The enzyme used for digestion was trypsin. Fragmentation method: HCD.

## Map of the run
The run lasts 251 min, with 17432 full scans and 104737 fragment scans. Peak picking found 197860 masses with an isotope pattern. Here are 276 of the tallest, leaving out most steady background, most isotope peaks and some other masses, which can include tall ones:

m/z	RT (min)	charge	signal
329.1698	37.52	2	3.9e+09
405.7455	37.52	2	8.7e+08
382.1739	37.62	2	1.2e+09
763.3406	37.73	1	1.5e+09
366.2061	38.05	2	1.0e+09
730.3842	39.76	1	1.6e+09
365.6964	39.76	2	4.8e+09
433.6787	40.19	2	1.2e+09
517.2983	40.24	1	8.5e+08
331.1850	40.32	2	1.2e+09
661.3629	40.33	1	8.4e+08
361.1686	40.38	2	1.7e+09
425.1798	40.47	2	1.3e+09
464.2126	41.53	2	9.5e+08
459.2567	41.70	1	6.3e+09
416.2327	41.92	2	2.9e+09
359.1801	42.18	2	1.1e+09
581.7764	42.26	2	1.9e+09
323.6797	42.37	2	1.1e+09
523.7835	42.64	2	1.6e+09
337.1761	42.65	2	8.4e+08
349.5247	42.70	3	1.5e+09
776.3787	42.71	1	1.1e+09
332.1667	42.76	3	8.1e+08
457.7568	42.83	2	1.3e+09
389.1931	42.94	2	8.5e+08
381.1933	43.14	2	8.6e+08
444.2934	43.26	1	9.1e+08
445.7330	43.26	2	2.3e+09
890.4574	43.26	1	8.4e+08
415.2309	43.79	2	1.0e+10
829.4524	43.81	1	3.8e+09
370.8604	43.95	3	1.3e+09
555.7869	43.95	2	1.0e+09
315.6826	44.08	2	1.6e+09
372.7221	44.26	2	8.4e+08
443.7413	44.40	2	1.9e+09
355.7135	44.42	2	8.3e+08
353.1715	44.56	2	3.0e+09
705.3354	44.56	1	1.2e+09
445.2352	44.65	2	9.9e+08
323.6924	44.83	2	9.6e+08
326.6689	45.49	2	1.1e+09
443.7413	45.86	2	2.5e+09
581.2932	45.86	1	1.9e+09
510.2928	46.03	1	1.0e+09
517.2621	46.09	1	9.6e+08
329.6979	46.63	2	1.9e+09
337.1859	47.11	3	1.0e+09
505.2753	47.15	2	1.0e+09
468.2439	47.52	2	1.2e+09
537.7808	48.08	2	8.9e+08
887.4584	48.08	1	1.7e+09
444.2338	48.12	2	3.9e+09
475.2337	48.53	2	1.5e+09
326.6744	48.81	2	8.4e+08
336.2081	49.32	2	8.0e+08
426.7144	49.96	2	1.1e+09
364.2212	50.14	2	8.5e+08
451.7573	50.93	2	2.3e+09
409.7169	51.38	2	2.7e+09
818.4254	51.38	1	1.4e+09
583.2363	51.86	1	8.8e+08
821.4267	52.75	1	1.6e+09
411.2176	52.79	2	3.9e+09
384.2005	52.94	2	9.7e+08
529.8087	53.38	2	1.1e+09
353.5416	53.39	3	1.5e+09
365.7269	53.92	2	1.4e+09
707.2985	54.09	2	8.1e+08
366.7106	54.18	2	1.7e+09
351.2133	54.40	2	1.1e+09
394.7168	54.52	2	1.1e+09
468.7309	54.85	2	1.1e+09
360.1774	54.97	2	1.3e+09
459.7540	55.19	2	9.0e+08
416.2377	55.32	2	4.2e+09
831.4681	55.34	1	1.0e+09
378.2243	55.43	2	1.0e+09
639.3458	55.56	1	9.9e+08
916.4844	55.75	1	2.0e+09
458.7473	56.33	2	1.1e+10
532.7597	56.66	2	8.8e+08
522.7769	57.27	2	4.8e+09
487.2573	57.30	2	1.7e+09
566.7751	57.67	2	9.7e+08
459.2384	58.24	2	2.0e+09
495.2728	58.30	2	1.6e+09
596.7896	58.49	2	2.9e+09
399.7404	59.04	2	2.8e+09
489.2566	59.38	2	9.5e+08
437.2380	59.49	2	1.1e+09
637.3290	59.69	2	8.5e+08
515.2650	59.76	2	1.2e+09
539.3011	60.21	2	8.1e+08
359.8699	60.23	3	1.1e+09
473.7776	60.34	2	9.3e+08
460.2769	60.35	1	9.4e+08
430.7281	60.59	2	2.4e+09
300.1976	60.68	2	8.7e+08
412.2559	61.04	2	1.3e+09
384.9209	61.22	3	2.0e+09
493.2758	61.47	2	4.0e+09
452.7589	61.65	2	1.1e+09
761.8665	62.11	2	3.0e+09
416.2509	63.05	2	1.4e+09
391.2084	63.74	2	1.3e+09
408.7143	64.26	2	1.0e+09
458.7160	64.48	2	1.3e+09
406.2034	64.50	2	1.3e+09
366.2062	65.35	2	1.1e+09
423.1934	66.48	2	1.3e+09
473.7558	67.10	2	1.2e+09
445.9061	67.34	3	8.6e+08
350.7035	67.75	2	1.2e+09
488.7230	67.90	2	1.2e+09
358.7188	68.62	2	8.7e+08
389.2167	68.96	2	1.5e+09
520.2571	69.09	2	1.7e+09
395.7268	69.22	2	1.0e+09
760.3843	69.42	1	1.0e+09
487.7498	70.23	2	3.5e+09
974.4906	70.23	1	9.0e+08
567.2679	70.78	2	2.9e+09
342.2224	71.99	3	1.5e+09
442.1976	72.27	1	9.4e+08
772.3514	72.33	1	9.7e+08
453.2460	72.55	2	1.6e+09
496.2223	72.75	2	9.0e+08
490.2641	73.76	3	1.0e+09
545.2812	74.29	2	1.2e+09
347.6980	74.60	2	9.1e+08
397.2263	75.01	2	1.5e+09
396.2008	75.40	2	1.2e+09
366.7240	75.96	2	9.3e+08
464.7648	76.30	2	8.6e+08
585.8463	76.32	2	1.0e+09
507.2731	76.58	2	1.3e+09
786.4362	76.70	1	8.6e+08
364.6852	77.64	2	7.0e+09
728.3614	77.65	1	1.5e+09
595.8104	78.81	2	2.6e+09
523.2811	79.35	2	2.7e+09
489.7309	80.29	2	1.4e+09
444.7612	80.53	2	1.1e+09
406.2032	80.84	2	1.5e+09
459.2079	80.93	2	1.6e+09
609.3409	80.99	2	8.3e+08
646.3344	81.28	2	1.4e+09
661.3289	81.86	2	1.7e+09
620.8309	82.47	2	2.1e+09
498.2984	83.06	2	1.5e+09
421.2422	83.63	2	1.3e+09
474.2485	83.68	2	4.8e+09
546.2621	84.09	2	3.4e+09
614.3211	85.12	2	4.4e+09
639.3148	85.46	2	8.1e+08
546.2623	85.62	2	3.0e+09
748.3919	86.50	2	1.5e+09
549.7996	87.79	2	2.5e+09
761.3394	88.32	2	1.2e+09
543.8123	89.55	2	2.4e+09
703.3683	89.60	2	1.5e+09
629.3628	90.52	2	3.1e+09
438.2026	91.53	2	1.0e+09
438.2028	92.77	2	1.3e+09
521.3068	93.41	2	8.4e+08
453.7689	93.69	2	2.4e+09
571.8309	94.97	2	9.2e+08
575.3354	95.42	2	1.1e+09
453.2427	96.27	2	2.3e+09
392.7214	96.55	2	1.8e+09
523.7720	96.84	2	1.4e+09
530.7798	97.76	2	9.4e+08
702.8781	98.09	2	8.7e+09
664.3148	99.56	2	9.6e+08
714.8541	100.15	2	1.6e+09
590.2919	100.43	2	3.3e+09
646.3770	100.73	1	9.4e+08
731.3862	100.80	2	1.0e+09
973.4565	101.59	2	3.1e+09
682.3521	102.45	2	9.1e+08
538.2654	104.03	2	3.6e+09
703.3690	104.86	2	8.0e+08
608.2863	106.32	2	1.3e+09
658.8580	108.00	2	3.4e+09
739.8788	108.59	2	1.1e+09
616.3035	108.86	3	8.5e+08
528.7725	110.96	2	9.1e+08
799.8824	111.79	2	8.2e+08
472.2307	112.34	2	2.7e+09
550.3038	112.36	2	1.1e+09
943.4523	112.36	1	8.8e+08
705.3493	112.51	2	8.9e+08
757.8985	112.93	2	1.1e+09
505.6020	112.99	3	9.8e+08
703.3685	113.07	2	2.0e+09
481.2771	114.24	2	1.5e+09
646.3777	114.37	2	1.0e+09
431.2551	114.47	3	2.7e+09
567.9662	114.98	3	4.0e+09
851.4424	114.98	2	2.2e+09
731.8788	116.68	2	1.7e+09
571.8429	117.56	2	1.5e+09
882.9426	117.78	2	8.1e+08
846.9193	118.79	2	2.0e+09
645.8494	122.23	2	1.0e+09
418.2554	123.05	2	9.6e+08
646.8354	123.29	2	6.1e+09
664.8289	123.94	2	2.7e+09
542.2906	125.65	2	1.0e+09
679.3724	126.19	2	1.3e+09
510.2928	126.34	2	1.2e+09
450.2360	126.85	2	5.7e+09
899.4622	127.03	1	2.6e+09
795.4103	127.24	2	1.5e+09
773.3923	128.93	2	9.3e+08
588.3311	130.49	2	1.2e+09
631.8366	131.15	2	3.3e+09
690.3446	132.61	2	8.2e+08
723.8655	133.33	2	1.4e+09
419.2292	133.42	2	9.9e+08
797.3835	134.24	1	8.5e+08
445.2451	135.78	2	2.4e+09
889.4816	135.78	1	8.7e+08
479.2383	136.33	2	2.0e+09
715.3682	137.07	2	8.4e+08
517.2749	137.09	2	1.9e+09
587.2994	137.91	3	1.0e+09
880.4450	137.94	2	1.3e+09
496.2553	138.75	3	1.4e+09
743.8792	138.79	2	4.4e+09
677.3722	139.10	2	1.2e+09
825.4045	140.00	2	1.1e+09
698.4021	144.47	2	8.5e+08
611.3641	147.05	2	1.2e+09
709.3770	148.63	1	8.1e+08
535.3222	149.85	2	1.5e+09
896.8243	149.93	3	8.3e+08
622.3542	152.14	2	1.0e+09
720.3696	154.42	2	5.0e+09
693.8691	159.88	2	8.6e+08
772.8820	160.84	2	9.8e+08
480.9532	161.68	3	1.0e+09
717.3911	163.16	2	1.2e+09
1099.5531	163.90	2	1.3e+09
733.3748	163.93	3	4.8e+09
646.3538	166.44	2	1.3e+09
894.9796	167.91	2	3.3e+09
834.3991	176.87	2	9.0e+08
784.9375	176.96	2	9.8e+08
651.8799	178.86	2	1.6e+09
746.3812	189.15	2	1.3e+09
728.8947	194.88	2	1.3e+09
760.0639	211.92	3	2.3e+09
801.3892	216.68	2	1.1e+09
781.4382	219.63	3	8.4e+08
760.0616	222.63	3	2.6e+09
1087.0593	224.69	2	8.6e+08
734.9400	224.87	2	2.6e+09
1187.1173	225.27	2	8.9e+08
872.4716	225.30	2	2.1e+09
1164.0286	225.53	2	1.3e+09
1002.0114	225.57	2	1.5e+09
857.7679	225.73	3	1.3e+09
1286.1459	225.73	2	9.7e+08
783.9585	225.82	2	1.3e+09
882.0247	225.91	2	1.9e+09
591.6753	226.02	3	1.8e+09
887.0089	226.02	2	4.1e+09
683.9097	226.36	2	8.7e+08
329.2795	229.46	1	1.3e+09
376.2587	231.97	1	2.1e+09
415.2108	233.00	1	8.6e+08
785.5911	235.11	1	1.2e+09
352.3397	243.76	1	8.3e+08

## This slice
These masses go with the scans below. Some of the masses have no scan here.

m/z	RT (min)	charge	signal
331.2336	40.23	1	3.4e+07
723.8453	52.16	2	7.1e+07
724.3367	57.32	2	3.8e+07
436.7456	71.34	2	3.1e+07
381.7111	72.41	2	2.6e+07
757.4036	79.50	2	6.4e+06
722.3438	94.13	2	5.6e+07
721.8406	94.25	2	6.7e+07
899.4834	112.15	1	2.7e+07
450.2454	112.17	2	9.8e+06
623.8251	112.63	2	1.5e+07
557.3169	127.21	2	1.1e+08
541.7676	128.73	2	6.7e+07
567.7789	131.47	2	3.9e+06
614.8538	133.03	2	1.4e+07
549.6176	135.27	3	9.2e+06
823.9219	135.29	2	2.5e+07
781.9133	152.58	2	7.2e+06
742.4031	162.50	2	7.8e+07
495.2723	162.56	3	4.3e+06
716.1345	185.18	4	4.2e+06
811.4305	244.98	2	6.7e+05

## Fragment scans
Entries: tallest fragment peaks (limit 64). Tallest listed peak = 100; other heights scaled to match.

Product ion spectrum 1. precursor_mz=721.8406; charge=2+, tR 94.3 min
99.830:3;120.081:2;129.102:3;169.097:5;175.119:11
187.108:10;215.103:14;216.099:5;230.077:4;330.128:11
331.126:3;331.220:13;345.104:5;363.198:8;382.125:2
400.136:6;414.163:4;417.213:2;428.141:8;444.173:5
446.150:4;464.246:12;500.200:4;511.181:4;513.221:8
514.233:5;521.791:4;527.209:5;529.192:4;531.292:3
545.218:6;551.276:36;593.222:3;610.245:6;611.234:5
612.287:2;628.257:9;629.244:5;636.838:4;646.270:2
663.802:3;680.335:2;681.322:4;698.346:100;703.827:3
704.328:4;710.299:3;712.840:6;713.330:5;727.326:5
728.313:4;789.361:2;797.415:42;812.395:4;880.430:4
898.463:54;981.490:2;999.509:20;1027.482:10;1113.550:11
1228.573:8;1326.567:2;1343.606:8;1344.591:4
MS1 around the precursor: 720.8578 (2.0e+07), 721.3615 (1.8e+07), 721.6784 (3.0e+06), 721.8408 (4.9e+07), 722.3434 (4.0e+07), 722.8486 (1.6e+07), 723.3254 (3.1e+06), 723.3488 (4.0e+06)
Top hit: VDDNTTVFSTSTR (confidence 0.99)
Annotation: 175.119 [y1], 363.198 [y3], 464.246 [y4], 551.276 [y5], 698.346 [y6], 797.415 [y7], 898.463 [y8], 999.509 [y9], 1113.550 [y10], 1228.573 [y11], 1343.606 [y12], 215.103 [b2], 330.128 [b3], 444.173 [b4], 545.218 [b5], 646.270 [b6], 680.335 [y6-H2O], 681.322 [y6-NH3], 981.490 [y9-H2O], 1326.567 [y12-NH3], 663.802 [y12-NH3^2+], 527.209 [b5-H2O], 628.257 [b6-H2O], 629.244 [b6-NH3], 727.326 [b7-H2O], 728.313 [b7-NH3], 187.108 [a2], 712.840 [prec-H2O^2+], 713.330 [prec-NH3^2+], 216.099 [int NT], 230.077 [int DN], 331.126 [int DNT], 345.104 [int DDN], 446.150 [int DDNT], 120.081 [imm(F)], 1344.591 [y12 isotope]

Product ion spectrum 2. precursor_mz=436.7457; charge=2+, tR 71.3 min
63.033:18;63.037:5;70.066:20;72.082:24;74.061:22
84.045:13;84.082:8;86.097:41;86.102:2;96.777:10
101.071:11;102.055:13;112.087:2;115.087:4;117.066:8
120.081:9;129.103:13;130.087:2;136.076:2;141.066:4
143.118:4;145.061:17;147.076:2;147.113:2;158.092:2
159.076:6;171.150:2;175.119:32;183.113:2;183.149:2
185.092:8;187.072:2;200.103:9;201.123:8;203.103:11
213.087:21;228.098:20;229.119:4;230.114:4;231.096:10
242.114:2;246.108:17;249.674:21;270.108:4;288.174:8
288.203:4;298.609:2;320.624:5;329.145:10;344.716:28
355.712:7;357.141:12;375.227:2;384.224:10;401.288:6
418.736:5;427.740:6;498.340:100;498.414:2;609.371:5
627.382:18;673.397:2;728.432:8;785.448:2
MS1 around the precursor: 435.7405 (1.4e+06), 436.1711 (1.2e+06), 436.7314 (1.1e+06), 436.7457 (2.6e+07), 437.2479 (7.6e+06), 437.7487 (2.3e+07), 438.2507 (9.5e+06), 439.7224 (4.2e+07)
Top hit: SGTEPLLR (confidence 0.50); else SGTEPLIR (confidence 0.50)
Leucine and isoleucine cannot be told apart here.
Annotation under the best match: 175.119 [y1], 288.203 [y2], 401.288 [y3], 498.340 [y4], 249.674 [y4^2+], 627.382 [y5], 728.432 [y6], 785.448 [y7], 145.061 [b2], 246.108 [b3], 158.092 [y1-NH3], 609.371 [y5-H2O], 355.712 [y6-H2O^2+], 384.224 [y7-H2O^2+], 228.098 [b3-H2O], 357.141 [b4-H2O], 117.066 [a2], 427.740 [prec-H2O^2+], 141.066 [int GT-H2O], 159.076 [int GT], 203.103 [int TE-CO], 213.087 [int TE-H2O], 231.096 [int TE], 70.066 [imm(P)], 74.061 [imm(T)], 84.045 [imm(E-H2O)], 86.097 [imm(L/I)], 102.055 [imm(E)], 112.087 [imm(R-NH3)]

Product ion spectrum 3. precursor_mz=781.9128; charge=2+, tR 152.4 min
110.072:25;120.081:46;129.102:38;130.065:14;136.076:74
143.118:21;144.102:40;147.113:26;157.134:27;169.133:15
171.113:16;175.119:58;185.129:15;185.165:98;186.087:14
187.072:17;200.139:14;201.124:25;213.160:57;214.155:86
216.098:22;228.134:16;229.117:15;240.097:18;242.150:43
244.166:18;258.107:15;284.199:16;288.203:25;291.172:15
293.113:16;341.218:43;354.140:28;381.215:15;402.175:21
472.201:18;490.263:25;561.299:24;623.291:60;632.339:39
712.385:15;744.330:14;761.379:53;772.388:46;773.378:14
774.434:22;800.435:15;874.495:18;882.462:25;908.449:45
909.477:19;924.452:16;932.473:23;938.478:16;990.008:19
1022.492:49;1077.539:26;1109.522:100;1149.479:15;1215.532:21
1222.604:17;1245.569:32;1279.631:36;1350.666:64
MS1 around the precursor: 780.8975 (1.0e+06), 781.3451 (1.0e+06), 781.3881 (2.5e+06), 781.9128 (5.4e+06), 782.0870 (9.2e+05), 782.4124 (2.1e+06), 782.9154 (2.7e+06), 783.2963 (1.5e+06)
Top hit: VIAGLTNFDAASVER (confidence 0.98)
Annotation: 175.119 [y1], 490.263 [y4], 561.299 [y5], 632.339 [y6], 1109.522 [y10], 1222.604 [y11], 1279.631 [y12], 1350.666 [y13], 213.160 [b2], 284.199 [b3], 341.218 [b4], 185.165 [a2], 242.150 [int IAG], 258.107 [int DAA], 120.081 [imm(F)]

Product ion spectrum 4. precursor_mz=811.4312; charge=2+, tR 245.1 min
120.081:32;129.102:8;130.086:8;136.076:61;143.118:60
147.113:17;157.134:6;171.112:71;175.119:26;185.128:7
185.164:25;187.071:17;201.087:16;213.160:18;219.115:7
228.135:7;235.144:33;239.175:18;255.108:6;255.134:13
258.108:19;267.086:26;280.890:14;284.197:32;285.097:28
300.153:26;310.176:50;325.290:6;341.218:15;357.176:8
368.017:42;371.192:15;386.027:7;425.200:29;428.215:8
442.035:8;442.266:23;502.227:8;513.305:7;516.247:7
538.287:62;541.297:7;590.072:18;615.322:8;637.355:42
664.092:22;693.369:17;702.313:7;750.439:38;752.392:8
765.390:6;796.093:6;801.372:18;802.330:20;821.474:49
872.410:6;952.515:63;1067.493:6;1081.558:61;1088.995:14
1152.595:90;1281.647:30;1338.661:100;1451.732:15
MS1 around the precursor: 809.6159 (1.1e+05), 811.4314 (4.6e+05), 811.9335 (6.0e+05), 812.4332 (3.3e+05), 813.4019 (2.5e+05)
Top hit: GLLGEAEM[Oxidation]ALVLDFK (confidence 0.99)
Annotation: 147.113 [y1], 952.515 [y8], 1081.558 [y9], 1152.595 [y10], 1281.647 [y11], 1338.661 [y12], 1451.732 [y13], 171.112 [b2], 284.197 [b3], 341.218 [b4], 541.297 [b6], 129.102 [y1-H2O], 130.086 [y1-NH3], 143.118 [a2], 513.305 [a6], 258.108 [int GEA], 300.153 [int LGE], 371.192 [int LGEA], 120.081 [imm(F)]

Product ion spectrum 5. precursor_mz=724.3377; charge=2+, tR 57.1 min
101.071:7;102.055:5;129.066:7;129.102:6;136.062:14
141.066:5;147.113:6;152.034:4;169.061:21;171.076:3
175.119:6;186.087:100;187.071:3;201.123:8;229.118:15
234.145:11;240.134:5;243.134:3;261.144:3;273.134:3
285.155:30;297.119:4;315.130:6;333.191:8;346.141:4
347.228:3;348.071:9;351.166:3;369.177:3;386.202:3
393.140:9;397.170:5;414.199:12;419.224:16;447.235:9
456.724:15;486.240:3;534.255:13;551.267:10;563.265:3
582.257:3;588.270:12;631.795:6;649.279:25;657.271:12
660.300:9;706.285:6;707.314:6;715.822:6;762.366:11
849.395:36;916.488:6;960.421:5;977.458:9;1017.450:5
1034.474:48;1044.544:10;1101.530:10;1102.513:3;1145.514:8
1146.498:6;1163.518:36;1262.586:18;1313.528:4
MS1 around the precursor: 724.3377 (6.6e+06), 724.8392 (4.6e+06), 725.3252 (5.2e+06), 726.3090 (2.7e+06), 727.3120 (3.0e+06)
Top hit: GQVEGQSIDN[Deamidated]GQSK (confidence 0.99)
Annotation: 147.113 [y1], 234.145 [y2], 419.224 [y4], 534.255 [y5], 649.279 [y6], 762.366 [y7], 849.395 [y8], 977.458 [y9], 1034.474 [y10], 1163.518 [y11], 582.257 [y11^2+], 1262.586 [y12], 631.795 [y12^2+], 186.087 [b2], 285.155 [b3], 414.199 [b4], 129.102 [y1-H2O], 960.421 [y9-NH3], 1017.450 [y10-NH3], 1145.514 [y11-H2O], 1146.498 [y11-NH3], 169.061 [b2-NH3], 397.170 [b4-NH3], 386.202 [a4], 715.822 [prec-NH3^2+], 187.071 [int EG], 201.123 [int SI], 229.118 [int VE], 297.119 [int EGQ-H2O], 315.130 [int EGQ], 101.071 [imm(Q)], 102.055 [imm(E)]

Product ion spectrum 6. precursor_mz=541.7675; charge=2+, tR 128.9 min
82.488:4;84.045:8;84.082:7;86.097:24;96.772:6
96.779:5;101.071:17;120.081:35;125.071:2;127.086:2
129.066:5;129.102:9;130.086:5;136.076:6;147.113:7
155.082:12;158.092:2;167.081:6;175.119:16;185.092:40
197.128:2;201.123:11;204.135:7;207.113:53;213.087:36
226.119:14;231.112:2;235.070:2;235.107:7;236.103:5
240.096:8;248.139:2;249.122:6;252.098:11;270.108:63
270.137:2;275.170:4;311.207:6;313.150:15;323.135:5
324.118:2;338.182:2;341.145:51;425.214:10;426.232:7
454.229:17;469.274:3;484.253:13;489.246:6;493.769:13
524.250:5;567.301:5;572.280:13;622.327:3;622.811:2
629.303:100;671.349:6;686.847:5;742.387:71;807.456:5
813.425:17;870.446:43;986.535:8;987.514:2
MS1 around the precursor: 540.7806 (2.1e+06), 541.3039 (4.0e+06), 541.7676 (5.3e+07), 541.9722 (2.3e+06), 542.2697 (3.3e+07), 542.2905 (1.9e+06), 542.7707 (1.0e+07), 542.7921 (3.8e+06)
Top hit: DPGALGFSYR (confidence 0.99)
Annotation: 175.119 [y1], 338.182 [y2], 425.214 [y3], 572.280 [y4], 629.303 [y5], 742.387 [y6], 813.425 [y7], 870.446 [y8], 484.253 [y9^2+], 213.087 [b2], 270.108 [b3], 341.145 [b4], 454.229 [b5], 158.092 [y1-NH3], 252.098 [b3-H2O], 323.135 [b4-H2O], 185.092 [a2], 313.150 [a4], 426.232 [a5], 101.071 [int GA-CO], 127.086 [int PG-CO], 129.066 [int GA], 155.082 [int PG], 207.113 [int FS-CO], 226.119 [int PGA], 235.107 [int FS], 86.097 [imm(L/I)], 120.081 [imm(F)], 136.076 [imm(Y)]

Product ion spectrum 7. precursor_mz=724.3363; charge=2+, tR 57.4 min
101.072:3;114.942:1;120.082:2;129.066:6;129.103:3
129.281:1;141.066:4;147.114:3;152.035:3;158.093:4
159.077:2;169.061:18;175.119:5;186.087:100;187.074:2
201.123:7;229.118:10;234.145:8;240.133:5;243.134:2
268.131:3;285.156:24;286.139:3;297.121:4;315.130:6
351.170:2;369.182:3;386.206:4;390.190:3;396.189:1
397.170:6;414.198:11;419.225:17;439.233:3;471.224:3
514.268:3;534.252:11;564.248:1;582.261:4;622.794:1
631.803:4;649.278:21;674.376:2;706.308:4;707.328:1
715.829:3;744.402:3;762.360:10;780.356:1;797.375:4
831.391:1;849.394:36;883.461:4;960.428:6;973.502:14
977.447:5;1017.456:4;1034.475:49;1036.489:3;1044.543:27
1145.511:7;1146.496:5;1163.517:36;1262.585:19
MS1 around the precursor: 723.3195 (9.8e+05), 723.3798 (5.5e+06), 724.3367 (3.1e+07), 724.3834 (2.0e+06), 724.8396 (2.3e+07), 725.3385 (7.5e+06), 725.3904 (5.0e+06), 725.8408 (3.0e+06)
Same precursor as scan 5 and at about the same time. Recurring here: scan 5's y6, y7, y8, y9, y10, y11, y11^2+ and y12.
Top hit: GQVEGQSIDN[Deamidated]GQSK (confidence 0.99)
Annotation: 147.114 [y1], 234.145 [y2], 419.225 [y4], 534.252 [y5], 649.278 [y6], 762.360 [y7], 849.394 [y8], 977.447 [y9], 1034.475 [y10], 1163.517 [y11], 582.261 [y11^2+], 1262.585 [y12], 186.087 [b2], 285.156 [b3], 414.198 [b4], 471.224 [b5], 129.103 [y1-H2O], 831.391 [y8-H2O], 960.428 [y9-NH3], 1017.456 [y10-NH3], 1145.511 [y11-H2O], 1146.496 [y11-NH3], 622.794 [y12-H2O^2+], 169.061 [b2-NH3], 268.131 [b3-NH3], 396.189 [b4-H2O], 397.170 [b4-NH3], 158.093 [a2], 386.206 [a4], 715.829 [prec-NH3^2+], 159.077 [int EG-CO], 187.074 [int EG], 201.123 [int SI], 229.118 [int VE], 286.139 [int VEG], 297.121 [int EGQ-H2O], 315.130 [int EGQ], 101.072 [imm(Q)]

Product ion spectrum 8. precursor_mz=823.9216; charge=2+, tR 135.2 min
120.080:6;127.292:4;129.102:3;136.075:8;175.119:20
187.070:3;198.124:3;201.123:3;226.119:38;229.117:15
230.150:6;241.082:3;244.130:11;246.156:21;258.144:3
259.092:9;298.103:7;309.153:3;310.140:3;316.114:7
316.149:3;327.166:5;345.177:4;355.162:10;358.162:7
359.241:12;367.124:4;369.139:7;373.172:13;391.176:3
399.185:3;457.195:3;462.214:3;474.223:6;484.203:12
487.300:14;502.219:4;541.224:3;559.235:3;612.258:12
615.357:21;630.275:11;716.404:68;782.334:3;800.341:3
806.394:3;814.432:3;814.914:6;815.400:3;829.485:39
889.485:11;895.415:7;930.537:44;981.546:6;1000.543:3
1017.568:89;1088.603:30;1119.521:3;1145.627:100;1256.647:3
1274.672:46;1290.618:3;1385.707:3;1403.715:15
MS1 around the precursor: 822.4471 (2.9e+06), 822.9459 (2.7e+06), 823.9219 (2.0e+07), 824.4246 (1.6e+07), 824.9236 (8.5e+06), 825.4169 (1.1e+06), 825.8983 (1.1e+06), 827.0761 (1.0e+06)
Top hit: GSVEEGASTITQQLAR (confidence 0.99)
Annotation: 175.119 [y1], 246.156 [y2], 359.241 [y3], 487.300 [y4], 615.357 [y5], 716.404 [y6], 829.485 [y7], 930.537 [y8], 1017.568 [y9], 1088.603 [y10], 1145.627 [y11], 1274.672 [y12], 1403.715 [y13], 244.130 [b3], 373.172 [b4], 502.219 [b5], 559.235 [b6], 630.275 [b7], 1000.543 [y9-NH3], 1385.707 [y13-H2O], 226.119 [b3-H2O], 355.162 [b4-H2O], 484.203 [b5-H2O], 541.224 [b6-H2O], 612.258 [b7-H2O], 800.341 [b9-H2O], 345.177 [a4], 474.223 [a5], 814.914 [prec-H2O^2+], 815.400 [prec-NH3^2+], 187.070 [int EG], 201.123 [int VE-CO], 229.117 [int VE], 241.082 [int EE-H2O], 259.092 [int EE], 298.103 [int EEG-H2O], 316.114 [int EEG], 316.149 [int SVE], 358.162 [int VEE]

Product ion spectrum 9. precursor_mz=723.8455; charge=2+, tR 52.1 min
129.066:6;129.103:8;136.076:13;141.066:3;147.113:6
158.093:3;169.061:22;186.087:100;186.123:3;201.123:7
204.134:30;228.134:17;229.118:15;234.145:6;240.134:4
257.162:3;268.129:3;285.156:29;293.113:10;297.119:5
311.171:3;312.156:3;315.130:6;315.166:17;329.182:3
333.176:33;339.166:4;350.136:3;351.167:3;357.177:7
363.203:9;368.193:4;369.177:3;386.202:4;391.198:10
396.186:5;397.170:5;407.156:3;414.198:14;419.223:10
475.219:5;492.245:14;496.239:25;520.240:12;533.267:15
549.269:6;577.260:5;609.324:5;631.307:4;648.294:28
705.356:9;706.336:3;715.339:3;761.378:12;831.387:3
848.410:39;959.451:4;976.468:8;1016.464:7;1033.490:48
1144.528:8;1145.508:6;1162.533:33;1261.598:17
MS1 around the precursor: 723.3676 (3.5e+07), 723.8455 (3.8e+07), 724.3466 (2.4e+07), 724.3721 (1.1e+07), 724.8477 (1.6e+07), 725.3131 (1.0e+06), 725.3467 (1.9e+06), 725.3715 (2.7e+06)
Against scan 7, this peptide measures about 0.98 Da lighter. The peaks in common include that scan's b2, b3, b4, y1, y2 and y4. Moved by the same mass: scan 7's y5 to 533.267, y6 to 648.294, y7 to 761.378, y8 to 848.410, y9 to 976.468.
Top hit: GQVEGQSIDNGQSK (confidence 0.99)
Annotation: 147.113 [y1], 234.145 [y2], 419.223 [y4], 533.267 [y5], 648.294 [y6], 761.378 [y7], 848.410 [y8], 976.468 [y9], 1033.490 [y10], 1162.533 [y11], 1261.598 [y12], 631.307 [y12^2+], 186.087 [b2], 285.156 [b3], 414.198 [b4], 129.103 [y1-H2O], 831.387 [y8-NH3], 1016.464 [y10-NH3], 1144.528 [y11-H2O], 1145.508 [y11-NH3], 169.061 [b2-NH3], 268.129 [b3-NH3], 396.186 [b4-H2O], 397.170 [b4-NH3], 158.093 [a2], 257.162 [a3], 386.202 [a4], 201.123 [int SI], 228.134 [int QV], 229.118 [int VE], 297.119 [int EGQ-H2O], 311.171 [int QSI-H2O], 315.130 [int EGQ], 329.182 [int QSI], 339.166 [int QVE-H2O], 357.177 [int QVE]

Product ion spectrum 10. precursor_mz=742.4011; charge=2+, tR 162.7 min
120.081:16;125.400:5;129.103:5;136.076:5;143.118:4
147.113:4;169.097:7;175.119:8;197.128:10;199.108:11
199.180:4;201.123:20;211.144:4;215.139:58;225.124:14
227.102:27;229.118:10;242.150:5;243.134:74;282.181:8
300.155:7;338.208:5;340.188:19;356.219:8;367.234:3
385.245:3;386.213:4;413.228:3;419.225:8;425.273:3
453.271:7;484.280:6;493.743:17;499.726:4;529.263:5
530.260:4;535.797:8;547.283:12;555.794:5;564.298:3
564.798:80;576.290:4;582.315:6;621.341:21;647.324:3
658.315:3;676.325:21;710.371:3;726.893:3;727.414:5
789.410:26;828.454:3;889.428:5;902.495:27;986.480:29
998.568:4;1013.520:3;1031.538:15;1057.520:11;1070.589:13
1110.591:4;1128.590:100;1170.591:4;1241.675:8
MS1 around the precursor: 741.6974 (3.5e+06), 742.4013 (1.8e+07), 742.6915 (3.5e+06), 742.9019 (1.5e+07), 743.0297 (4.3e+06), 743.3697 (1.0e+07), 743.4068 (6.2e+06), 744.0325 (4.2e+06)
Top hit: EILPELLEQGGSAK (confidence 0.99)
Annotation: 147.113 [y1], 419.225 [y5], 547.283 [y6], 676.325 [y7], 789.410 [y8], 902.495 [y9], 1031.538 [y10], 1128.590 [y11], 564.798 [y11^2+], 1241.675 [y12], 621.341 [y12^2+], 243.134 [b2], 356.219 [b3], 453.271 [b4], 582.315 [b5], 129.103 [y1-H2O], 201.123 [y2-NH3], 530.260 [y6-NH3], 658.315 [y7-H2O], 1013.520 [y10-H2O], 555.794 [y11-H2O^2+], 225.124 [b2-H2O], 338.208 [b3-H2O], 564.298 [b5-H2O], 215.139 [a2], 425.273 [a4], 199.108 [int PE-CO], 211.144 [int LP], 227.102 [int PE], 340.188 [int LPE], 484.280 [int LLEQ], 710.371 [int PELLEQ]

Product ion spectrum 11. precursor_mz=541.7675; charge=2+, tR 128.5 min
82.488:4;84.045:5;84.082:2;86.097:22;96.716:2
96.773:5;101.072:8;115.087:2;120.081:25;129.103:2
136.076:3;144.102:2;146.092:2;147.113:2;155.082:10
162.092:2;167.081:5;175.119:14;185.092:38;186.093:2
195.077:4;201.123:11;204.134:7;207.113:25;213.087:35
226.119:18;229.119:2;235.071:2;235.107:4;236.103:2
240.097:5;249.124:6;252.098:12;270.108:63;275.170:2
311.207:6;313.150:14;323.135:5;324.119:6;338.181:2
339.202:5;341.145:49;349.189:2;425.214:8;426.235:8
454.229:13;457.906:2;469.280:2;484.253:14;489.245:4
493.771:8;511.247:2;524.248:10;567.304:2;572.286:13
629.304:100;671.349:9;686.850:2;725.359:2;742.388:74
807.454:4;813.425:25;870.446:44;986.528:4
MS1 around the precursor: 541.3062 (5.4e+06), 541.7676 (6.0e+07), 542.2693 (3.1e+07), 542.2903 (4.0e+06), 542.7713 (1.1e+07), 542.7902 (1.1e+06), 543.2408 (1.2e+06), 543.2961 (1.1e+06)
Same precursor as scan 6 and at about the same time. The peaks in common include that scan's y2, y3, y4, y5, y6, y7, y8 and y9^2+.
Top hit: DPGALGFSYR (confidence 0.99)
Annotation: 175.119 [y1], 338.181 [y2], 425.214 [y3], 572.286 [y4], 629.304 [y5], 742.388 [y6], 813.425 [y7], 870.446 [y8], 484.253 [y9^2+], 213.087 [b2], 270.108 [b3], 341.145 [b4], 454.229 [b5], 511.247 [b6], 725.359 [y6-NH3], 195.077 [b2-H2O], 252.098 [b3-H2O], 323.135 [b4-H2O], 185.092 [a2], 313.150 [a4], 426.235 [a5], 155.082 [int PG], 207.113 [int FS-CO], 226.119 [int PGA], 235.107 [int FS], 339.202 [int PGAL], 86.097 [imm(L/I)], 120.081 [imm(F)], 136.076 [imm(Y)], 186.093 [a2 isotope]

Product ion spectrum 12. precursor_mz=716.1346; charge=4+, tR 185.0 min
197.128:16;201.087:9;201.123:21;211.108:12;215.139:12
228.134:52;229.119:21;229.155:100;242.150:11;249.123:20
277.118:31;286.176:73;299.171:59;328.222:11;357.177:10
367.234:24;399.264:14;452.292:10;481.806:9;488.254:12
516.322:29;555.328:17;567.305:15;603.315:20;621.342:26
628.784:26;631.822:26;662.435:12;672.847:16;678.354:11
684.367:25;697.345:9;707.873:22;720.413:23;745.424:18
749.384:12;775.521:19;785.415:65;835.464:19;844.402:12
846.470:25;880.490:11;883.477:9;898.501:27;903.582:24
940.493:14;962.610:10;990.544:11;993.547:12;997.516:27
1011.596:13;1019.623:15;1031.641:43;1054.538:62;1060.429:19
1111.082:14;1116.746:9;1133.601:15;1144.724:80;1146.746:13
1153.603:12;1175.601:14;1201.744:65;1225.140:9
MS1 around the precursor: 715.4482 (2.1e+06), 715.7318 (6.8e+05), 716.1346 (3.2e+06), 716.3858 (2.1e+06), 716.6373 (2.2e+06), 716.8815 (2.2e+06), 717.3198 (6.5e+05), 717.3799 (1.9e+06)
Top hit: LNAIVELNSM[Oxidation]TINKYELITETGHLK isolated at M+1 (confidence 0.99)
Annotation: 555.328 [y5], 684.367 [y6], 785.415 [y7], 898.501 [y8], 880.490 [y15^2+], 997.516 [y17^2+], 1054.538 [y18^2+], 1111.082 [y19^2+], 1175.601 [y20^2+], 1225.140 [y21^2+], 228.134 [b2], 299.171 [b3], 1153.603 [b20^2+], 211.108 [b2-NH3], 328.222 [int LIT], 357.177 [int ELN]

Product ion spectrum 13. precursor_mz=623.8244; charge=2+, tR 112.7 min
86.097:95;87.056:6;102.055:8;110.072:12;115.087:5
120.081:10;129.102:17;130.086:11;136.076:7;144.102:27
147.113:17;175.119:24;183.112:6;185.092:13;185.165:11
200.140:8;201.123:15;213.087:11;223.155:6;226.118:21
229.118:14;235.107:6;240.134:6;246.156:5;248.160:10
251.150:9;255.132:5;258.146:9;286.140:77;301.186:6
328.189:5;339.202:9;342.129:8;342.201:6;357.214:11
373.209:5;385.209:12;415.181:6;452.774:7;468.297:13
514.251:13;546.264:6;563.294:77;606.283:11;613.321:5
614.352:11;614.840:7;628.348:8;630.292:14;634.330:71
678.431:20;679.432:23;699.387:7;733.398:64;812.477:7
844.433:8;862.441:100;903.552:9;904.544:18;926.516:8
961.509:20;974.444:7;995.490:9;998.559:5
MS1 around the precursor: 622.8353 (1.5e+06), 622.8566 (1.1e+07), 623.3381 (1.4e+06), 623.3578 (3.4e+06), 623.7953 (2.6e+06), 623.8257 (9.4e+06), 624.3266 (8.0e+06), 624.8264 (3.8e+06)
Top hit: GDLVEVAPGYAR (confidence 0.99)
Annotation: 175.119 [y1], 246.156 [y2], 563.294 [y5], 634.330 [y6], 733.398 [y7], 862.441 [y8], 961.509 [y9], 286.140 [b3], 385.209 [b4], 514.251 [b5], 613.321 [b6], 546.264 [y5-NH3], 844.433 [y8-H2O], 258.146 [a3], 357.214 [a4], 201.123 [int DL-CO], 226.118 [int APG], 229.118 [int DL], 235.107 [int YA], 328.189 [int DLV], 342.201 [int LVE], 86.097 [imm(L/I)], 102.055 [imm(E)], 136.076 [imm(Y)]

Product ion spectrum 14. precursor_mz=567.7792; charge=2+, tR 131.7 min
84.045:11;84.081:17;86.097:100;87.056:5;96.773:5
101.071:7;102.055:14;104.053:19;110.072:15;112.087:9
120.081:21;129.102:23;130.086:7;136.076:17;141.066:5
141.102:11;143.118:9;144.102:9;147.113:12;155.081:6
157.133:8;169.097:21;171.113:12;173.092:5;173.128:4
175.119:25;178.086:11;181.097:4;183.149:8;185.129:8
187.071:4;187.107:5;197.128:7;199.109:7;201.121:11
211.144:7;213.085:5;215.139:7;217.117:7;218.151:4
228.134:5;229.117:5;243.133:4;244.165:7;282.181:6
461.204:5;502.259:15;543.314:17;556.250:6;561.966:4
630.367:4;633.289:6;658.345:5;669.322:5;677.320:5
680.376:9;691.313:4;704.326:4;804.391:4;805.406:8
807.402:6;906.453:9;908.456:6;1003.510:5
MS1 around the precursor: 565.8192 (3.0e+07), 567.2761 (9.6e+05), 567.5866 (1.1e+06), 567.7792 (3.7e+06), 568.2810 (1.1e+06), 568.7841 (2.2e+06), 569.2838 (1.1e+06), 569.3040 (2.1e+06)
Top hit: MPTFDPDIAK (confidence 0.99)
Annotation: 147.113 [y1], 218.151 [y2], 543.314 [y5], 658.345 [y6], 805.406 [y7], 906.453 [y8], 1003.510 [y9], 502.259 [y9^2+], 129.102 [y1-H2O], 130.086 [y1-NH3], 201.121 [y2-NH3], 461.204 [int PTFD], 84.081 [imm(K-NH3)], 86.097 [imm(L/I)], 104.053 [imm(M)], 120.081 [imm(F)]

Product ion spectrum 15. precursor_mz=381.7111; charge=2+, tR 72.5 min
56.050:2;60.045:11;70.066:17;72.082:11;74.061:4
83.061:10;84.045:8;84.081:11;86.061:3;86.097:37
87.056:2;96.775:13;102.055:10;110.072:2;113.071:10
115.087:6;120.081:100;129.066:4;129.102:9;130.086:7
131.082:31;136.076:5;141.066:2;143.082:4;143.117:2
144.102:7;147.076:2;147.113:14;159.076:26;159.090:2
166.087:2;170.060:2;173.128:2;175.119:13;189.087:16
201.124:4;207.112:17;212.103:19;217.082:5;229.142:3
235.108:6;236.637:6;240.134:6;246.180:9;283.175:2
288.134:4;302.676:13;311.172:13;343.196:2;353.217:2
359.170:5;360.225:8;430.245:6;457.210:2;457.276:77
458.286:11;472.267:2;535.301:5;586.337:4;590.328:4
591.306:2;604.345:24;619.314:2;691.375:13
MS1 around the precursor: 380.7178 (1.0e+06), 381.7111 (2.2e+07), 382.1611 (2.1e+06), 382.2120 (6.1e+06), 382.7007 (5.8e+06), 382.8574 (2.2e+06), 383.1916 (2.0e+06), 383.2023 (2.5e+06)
Top hit: ASFPNVK (confidence 0.99)
Annotation: 147.113 [y1], 246.180 [y2], 360.225 [y3], 457.276 [y4], 229.142 [y4^2+], 604.345 [y5], 302.676 [y5^2+], 691.375 [y6], 159.076 [b2], 129.102 [y1-H2O], 130.086 [y1-NH3], 343.196 [y3-NH3], 141.066 [b2-H2O], 288.134 [b3-H2O], 131.082 [a2], 207.112 [int SF-CO], 212.103 [int PN], 235.108 [int SF], 311.172 [int PNV], 359.170 [int FPN], 60.045 [imm(S)], 70.066 [imm(P)], 72.082 [imm(V)], 84.081 [imm(K-NH3)], 87.056 [imm(N)], 120.081 [imm(F)], 458.286 [y4 isotope]

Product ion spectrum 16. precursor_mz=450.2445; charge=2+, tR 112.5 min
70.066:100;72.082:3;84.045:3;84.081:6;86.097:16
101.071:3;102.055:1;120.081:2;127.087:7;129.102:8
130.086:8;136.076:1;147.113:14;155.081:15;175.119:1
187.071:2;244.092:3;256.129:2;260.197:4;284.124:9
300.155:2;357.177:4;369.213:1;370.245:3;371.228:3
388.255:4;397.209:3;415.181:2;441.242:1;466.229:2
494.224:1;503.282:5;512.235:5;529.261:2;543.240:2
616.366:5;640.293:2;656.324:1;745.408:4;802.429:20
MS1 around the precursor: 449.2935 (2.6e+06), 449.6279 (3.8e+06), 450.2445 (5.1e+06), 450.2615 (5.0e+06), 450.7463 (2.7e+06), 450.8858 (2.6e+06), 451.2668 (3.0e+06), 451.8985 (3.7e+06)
Top hit: PGELDQIK (confidence 0.99)
Annotation: 147.113 [y1], 260.197 [y2], 388.255 [y3], 503.282 [y4], 616.366 [y5], 745.408 [y6], 802.429 [y7], 155.081 [b2], 284.124 [b3], 397.209 [b4], 512.235 [b5], 640.293 [b6], 129.102 [y1-H2O], 130.086 [y1-NH3], 370.245 [y3-H2O], 371.228 [y3-NH3], 494.224 [b5-H2O], 127.087 [a2], 256.129 [a3], 369.213 [a4], 441.242 [prec-H2O^2+], 187.071 [int GE], 244.092 [int DQ], 300.155 [int GEL], 357.177 [int LDQ], 415.181 [int GELD], 70.066 [imm(P)], 84.045 [imm(E-H2O)], 84.081 [imm(K-NH3)], 86.097 [imm(L/I)], 101.071 [imm(Q)], 102.055 [imm(E)]

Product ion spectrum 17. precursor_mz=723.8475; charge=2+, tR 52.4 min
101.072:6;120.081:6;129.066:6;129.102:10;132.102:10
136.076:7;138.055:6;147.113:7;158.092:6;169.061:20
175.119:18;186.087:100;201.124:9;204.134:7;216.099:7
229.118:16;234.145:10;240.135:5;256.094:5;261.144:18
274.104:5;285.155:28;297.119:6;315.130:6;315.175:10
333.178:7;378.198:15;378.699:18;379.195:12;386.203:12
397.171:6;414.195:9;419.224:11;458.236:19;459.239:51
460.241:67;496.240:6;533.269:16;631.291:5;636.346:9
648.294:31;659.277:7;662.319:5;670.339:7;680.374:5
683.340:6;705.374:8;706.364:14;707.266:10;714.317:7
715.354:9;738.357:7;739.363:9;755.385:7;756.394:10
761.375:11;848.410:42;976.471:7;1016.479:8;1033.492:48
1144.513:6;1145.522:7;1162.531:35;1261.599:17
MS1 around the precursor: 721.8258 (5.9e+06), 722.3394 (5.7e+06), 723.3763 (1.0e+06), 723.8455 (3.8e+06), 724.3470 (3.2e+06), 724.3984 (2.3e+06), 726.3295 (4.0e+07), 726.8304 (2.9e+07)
The same precursor as scan 9 and at about the same time. The peaks in common include scan 9's y5, y6, y7, y8, y9, y10, y11 and y12.
Top hit: GQVEGQSIDNGQSK (confidence 0.99)
Annotation: 147.113 [y1], 234.145 [y2], 419.224 [y4], 533.269 [y5], 648.294 [y6], 761.375 [y7], 848.410 [y8], 976.471 [y9], 1033.492 [y10], 1162.531 [y11], 1261.599 [y12], 186.087 [b2], 285.155 [b3], 414.195 [b4], 129.102 [y1-H2O], 1144.513 [y11-H2O], 169.061 [b2-NH3], 397.171 [b4-NH3], 158.092 [a2], 386.203 [a4], 201.124 [int SI], 216.099 [int QS], 229.118 [int VE], 297.119 [int EGQ-H2O], 315.130 [int EGQ], 101.072 [imm(Q)], 1145.522 [y11-H2O isotope]

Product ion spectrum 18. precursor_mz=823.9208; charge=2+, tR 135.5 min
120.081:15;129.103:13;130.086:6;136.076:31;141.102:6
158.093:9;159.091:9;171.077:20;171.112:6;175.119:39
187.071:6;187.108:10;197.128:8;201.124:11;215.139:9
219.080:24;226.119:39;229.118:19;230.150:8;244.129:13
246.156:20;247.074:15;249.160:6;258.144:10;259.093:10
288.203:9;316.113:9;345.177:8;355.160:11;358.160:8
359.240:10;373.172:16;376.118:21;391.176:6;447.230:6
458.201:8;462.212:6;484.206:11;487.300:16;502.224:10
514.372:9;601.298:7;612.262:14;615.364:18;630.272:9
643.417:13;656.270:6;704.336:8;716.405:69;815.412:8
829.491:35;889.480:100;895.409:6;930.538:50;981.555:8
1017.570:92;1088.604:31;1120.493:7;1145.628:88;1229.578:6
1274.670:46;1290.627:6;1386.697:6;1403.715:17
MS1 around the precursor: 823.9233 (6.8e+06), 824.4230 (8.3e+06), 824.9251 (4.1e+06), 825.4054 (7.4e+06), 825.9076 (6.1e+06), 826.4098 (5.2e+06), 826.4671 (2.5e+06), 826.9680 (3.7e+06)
The same precursor as scan 8 and at about the same time. Shared peaks include that scan's y6, y7, y8, y9, y10, y11, y12 and y13.
Top hit: GSVEEGASTITQQLAR (confidence 0.99)
Annotation: 175.119 [y1], 246.156 [y2], 359.240 [y3], 487.300 [y4], 615.364 [y5], 716.405 [y6], 829.491 [y7], 930.538 [y8], 1017.570 [y9], 1088.604 [y10], 1145.628 [y11], 1274.670 [y12], 1403.715 [y13], 244.129 [b3], 373.172 [b4], 630.272 [b7], 158.093 [y1-NH3], 1386.697 [y13-NH3], 226.119 [b3-H2O], 355.160 [b4-H2O], 484.206 [b5-H2O], 612.262 [b7-H2O], 345.177 [a4], 815.412 [prec-NH3^2+], 187.071 [int EG], 187.108 [int SV], 197.128 [int TI-H2O], 201.124 [int VE-CO], 215.139 [int TI], 229.118 [int VE], 259.093 [int EE], 316.113 [int EEG], 358.160 [int VEE]

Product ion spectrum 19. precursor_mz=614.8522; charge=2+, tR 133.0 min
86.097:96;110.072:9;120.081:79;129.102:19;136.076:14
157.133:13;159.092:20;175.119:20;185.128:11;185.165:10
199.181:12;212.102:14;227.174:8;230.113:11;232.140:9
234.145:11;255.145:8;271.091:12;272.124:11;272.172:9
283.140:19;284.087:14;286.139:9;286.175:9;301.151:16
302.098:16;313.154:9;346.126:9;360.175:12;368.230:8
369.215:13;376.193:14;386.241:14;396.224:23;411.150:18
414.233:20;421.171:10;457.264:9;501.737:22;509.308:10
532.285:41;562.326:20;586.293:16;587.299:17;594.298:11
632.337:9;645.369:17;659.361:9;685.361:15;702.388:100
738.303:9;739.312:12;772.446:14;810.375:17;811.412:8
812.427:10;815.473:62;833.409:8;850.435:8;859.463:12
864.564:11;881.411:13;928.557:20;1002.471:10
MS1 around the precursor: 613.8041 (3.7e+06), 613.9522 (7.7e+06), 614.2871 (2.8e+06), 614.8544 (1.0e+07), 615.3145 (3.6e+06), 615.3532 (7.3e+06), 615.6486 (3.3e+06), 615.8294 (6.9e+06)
Top hit: AGTALLGIGVGSGR (confidence 0.99)
Annotation: 175.119 [y1], 232.140 [y2], 376.193 [y4], 532.285 [y6], 645.369 [y7], 702.388 [y8], 815.473 [y9], 928.557 [y10], 230.113 [b3], 301.151 [b4], 414.233 [b5], 685.361 [y8-NH3], 212.102 [b3-H2O], 283.140 [b4-H2O], 396.224 [b5-H2O], 509.308 [b6-H2O], 386.241 [a5], 157.133 [int AL-CO], 185.128 [int AL], 199.181 [int LL-CO], 227.174 [int LL], 286.175 [int TAL], 86.097 [imm(L/I)]

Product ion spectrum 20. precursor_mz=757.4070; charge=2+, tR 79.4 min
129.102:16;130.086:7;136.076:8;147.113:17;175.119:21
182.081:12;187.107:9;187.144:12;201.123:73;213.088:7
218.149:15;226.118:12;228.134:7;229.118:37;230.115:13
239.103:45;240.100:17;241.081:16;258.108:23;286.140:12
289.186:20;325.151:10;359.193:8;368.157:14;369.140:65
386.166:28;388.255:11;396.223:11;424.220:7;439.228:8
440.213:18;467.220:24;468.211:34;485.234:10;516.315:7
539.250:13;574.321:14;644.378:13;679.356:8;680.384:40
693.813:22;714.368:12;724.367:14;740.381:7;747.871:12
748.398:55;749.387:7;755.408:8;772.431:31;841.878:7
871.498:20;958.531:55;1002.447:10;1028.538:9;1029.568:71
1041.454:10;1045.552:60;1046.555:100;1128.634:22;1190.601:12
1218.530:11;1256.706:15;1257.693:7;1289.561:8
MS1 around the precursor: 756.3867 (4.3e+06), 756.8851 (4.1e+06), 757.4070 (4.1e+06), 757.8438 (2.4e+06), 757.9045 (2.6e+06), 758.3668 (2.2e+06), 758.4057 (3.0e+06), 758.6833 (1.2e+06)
Top hit: QEQVASVQQQVAAK (confidence 0.90)
Annotation: 147.113 [y1], 218.149 [y2], 289.186 [y3], 388.255 [y4], 516.315 [y5], 644.378 [y6], 772.431 [y7], 871.498 [y8], 958.531 [y9], 1029.568 [y10], 1128.634 [y11], 1256.706 [y12], 258.108 [b2], 386.166 [b3], 485.234 [b4], 129.102 [y1-H2O], 130.086 [y1-NH3], 201.123 [y2-NH3], 755.408 [y7-NH3], 240.100 [b2-H2O], 241.081 [b2-NH3], 368.157 [b3-H2O], 369.140 [b3-NH3], 467.220 [b4-H2O], 468.211 [b4-NH3], 539.250 [b5-NH3], 724.367 [b7-H2O], 230.115 [a2], 748.398 [prec-H2O^2+], 187.107 [int SV], 228.134 [int QV], 1257.693 [y12 isotope]

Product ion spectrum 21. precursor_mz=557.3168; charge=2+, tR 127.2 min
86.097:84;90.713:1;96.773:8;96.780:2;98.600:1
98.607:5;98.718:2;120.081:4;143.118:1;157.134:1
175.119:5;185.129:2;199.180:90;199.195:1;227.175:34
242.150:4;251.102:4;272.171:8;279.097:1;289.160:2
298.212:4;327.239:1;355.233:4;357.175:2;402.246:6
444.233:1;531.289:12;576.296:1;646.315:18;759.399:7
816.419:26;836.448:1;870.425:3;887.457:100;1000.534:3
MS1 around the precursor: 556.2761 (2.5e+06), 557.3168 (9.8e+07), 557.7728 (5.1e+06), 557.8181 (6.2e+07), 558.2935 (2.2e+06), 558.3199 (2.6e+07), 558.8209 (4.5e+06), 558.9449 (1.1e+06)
Top hit: LIAGIDEINR (confidence 0.90); else LIAGLDEINR (confidence 0.10)
Leucine and isoleucine cannot be told apart here.
Annotation under the best match: 175.119 [y1], 289.160 [y2], 402.246 [y3], 531.289 [y4], 646.315 [y5], 759.399 [y6], 816.419 [y7], 887.457 [y8], 444.233 [y8^2+], 1000.534 [y9], 227.175 [b2], 298.212 [b3], 355.233 [b4], 870.425 [y8-NH3], 199.180 [a2], 327.239 [a4], 157.134 [int IA-CO], 185.129 [int IA], 242.150 [int IAG], 357.175 [int EIN], 86.097 [imm(L/I)]

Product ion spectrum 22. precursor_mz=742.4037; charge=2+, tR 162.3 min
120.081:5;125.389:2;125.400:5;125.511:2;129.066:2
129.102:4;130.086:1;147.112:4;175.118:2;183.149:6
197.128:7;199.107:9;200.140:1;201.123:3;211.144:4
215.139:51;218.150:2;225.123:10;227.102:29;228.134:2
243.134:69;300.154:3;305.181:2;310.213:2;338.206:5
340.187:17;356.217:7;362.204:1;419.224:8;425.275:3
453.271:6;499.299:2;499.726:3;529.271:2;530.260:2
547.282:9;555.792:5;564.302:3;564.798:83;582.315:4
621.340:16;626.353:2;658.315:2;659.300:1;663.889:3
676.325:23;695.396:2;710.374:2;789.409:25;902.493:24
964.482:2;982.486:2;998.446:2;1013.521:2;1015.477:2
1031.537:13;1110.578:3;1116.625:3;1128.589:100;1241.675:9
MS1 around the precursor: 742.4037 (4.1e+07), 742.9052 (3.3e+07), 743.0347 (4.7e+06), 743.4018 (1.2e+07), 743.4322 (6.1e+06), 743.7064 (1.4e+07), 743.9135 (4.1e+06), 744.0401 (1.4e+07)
Same precursor as scan 10 and at about the same time. The peaks in common include that scan's y7, y8, y9, y10, y11, y11^2+, y12 and y12^2+.
Top hit: EILPELLEQGGSAK (confidence 0.99)
Annotation: 147.112 [y1], 218.150 [y2], 305.181 [y3], 362.204 [y4], 419.224 [y5], 547.282 [y6], 676.325 [y7], 789.409 [y8], 902.493 [y9], 1031.537 [y10], 1128.589 [y11], 564.798 [y11^2+], 1241.675 [y12], 621.340 [y12^2+], 243.134 [b2], 356.217 [b3], 453.271 [b4], 582.315 [b5], 695.396 [b6], 129.102 [y1-H2O], 130.086 [y1-NH3], 200.140 [y2-H2O], 201.123 [y2-NH3], 529.271 [y6-H2O], 530.260 [y6-NH3], 658.315 [y7-H2O], 659.300 [y7-NH3], 1013.521 [y10-H2O], 1110.578 [y11-H2O], 555.792 [y11-H2O^2+], 225.123 [b2-H2O], 338.206 [b3-H2O], 564.302 [b5-H2O], 215.139 [a2], 425.275 [a4], 183.149 [int LP-CO], 199.107 [int PE-CO], 211.144 [int LP], 227.102 [int PE], 340.187 [int LPE], 710.374 [int PELLEQ]

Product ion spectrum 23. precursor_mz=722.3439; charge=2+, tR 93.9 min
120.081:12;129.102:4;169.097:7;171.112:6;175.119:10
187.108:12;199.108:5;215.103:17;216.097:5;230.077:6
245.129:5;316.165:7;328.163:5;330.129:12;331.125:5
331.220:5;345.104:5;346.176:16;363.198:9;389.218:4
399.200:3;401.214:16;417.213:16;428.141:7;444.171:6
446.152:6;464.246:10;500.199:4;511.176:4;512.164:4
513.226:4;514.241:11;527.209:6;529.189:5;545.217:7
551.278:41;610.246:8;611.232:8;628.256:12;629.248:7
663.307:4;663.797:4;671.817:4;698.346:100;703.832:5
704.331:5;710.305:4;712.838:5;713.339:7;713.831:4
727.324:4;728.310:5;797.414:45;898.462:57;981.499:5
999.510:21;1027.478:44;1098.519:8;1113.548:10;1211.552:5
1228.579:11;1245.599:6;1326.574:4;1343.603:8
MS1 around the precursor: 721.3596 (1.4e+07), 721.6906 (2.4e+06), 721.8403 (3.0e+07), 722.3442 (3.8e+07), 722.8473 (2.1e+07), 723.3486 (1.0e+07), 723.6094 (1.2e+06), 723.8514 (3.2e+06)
Top hit: VDDNTTVFSTSTR isolated at M+1 (confidence 0.99)
Annotation: 175.119 [y1], 363.198 [y3], 464.246 [y4], 551.278 [y5], 698.346 [y6], 797.414 [y7], 898.462 [y8], 999.510 [y9], 1113.548 [y10], 1228.579 [y11], 1343.603 [y12], 215.103 [b2], 330.129 [b3], 444.171 [b4], 545.217 [b5], 346.176 [y3-NH3], 981.499 [y9-H2O], 1211.552 [y11-NH3], 1326.574 [y12-NH3], 663.307 [y12-H2O^2+], 663.797 [y12-NH3^2+], 527.209 [b5-H2O], 628.256 [b6-H2O], 727.324 [b7-H2O], 728.310 [b7-NH3], 187.108 [a2], 712.838 [prec-H2O^2+], 216.097 [int NT], 230.077 [int DN], 331.125 [int DNT], 345.104 [int DDN], 446.152 [int DDNT], 120.081 [imm(F)], 629.248 [b6-H2O isotope], 713.339 [prec-H2O^2+ isotope], 713.831 [prec-H2O^2+ 2nd isotope]

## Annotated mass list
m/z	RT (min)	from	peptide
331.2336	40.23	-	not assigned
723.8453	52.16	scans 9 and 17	GQVEGQSIDNGQSK
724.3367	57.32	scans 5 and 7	GQVEGQSIDN[Deamidated]GQSK
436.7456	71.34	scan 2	SGTEPLLR (I or L uncertain)
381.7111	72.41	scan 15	ASFPNVK
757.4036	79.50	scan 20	QEQVASVQQQVAAK
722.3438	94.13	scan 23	VDDNTTVFSTSTR isolated at M+1
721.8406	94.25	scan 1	VDDNTTVFSTSTR
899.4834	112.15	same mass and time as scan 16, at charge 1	PGELDQIK
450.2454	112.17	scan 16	PGELDQIK
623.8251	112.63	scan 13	GDLVEVAPGYAR
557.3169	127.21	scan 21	LIAGIDEINR
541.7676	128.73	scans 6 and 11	DPGALGFSYR
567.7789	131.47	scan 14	MPTFDPDIAK
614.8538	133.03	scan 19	AGTALLGIGVGSGR
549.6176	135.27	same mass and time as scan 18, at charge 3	GSVEEGASTITQQLAR
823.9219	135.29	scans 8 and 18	GSVEEGASTITQQLAR
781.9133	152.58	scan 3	VIAGLTNFDAASVER
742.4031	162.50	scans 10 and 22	EILPELLEQGGSAK
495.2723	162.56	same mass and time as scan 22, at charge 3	EILPELLEQGGSAK
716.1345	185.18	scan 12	LNAIVELNSM[Oxidation]TINKYELITETGHLK isolated at M+1
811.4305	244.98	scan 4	GLLGEAEM[Oxidation]ALVLDFK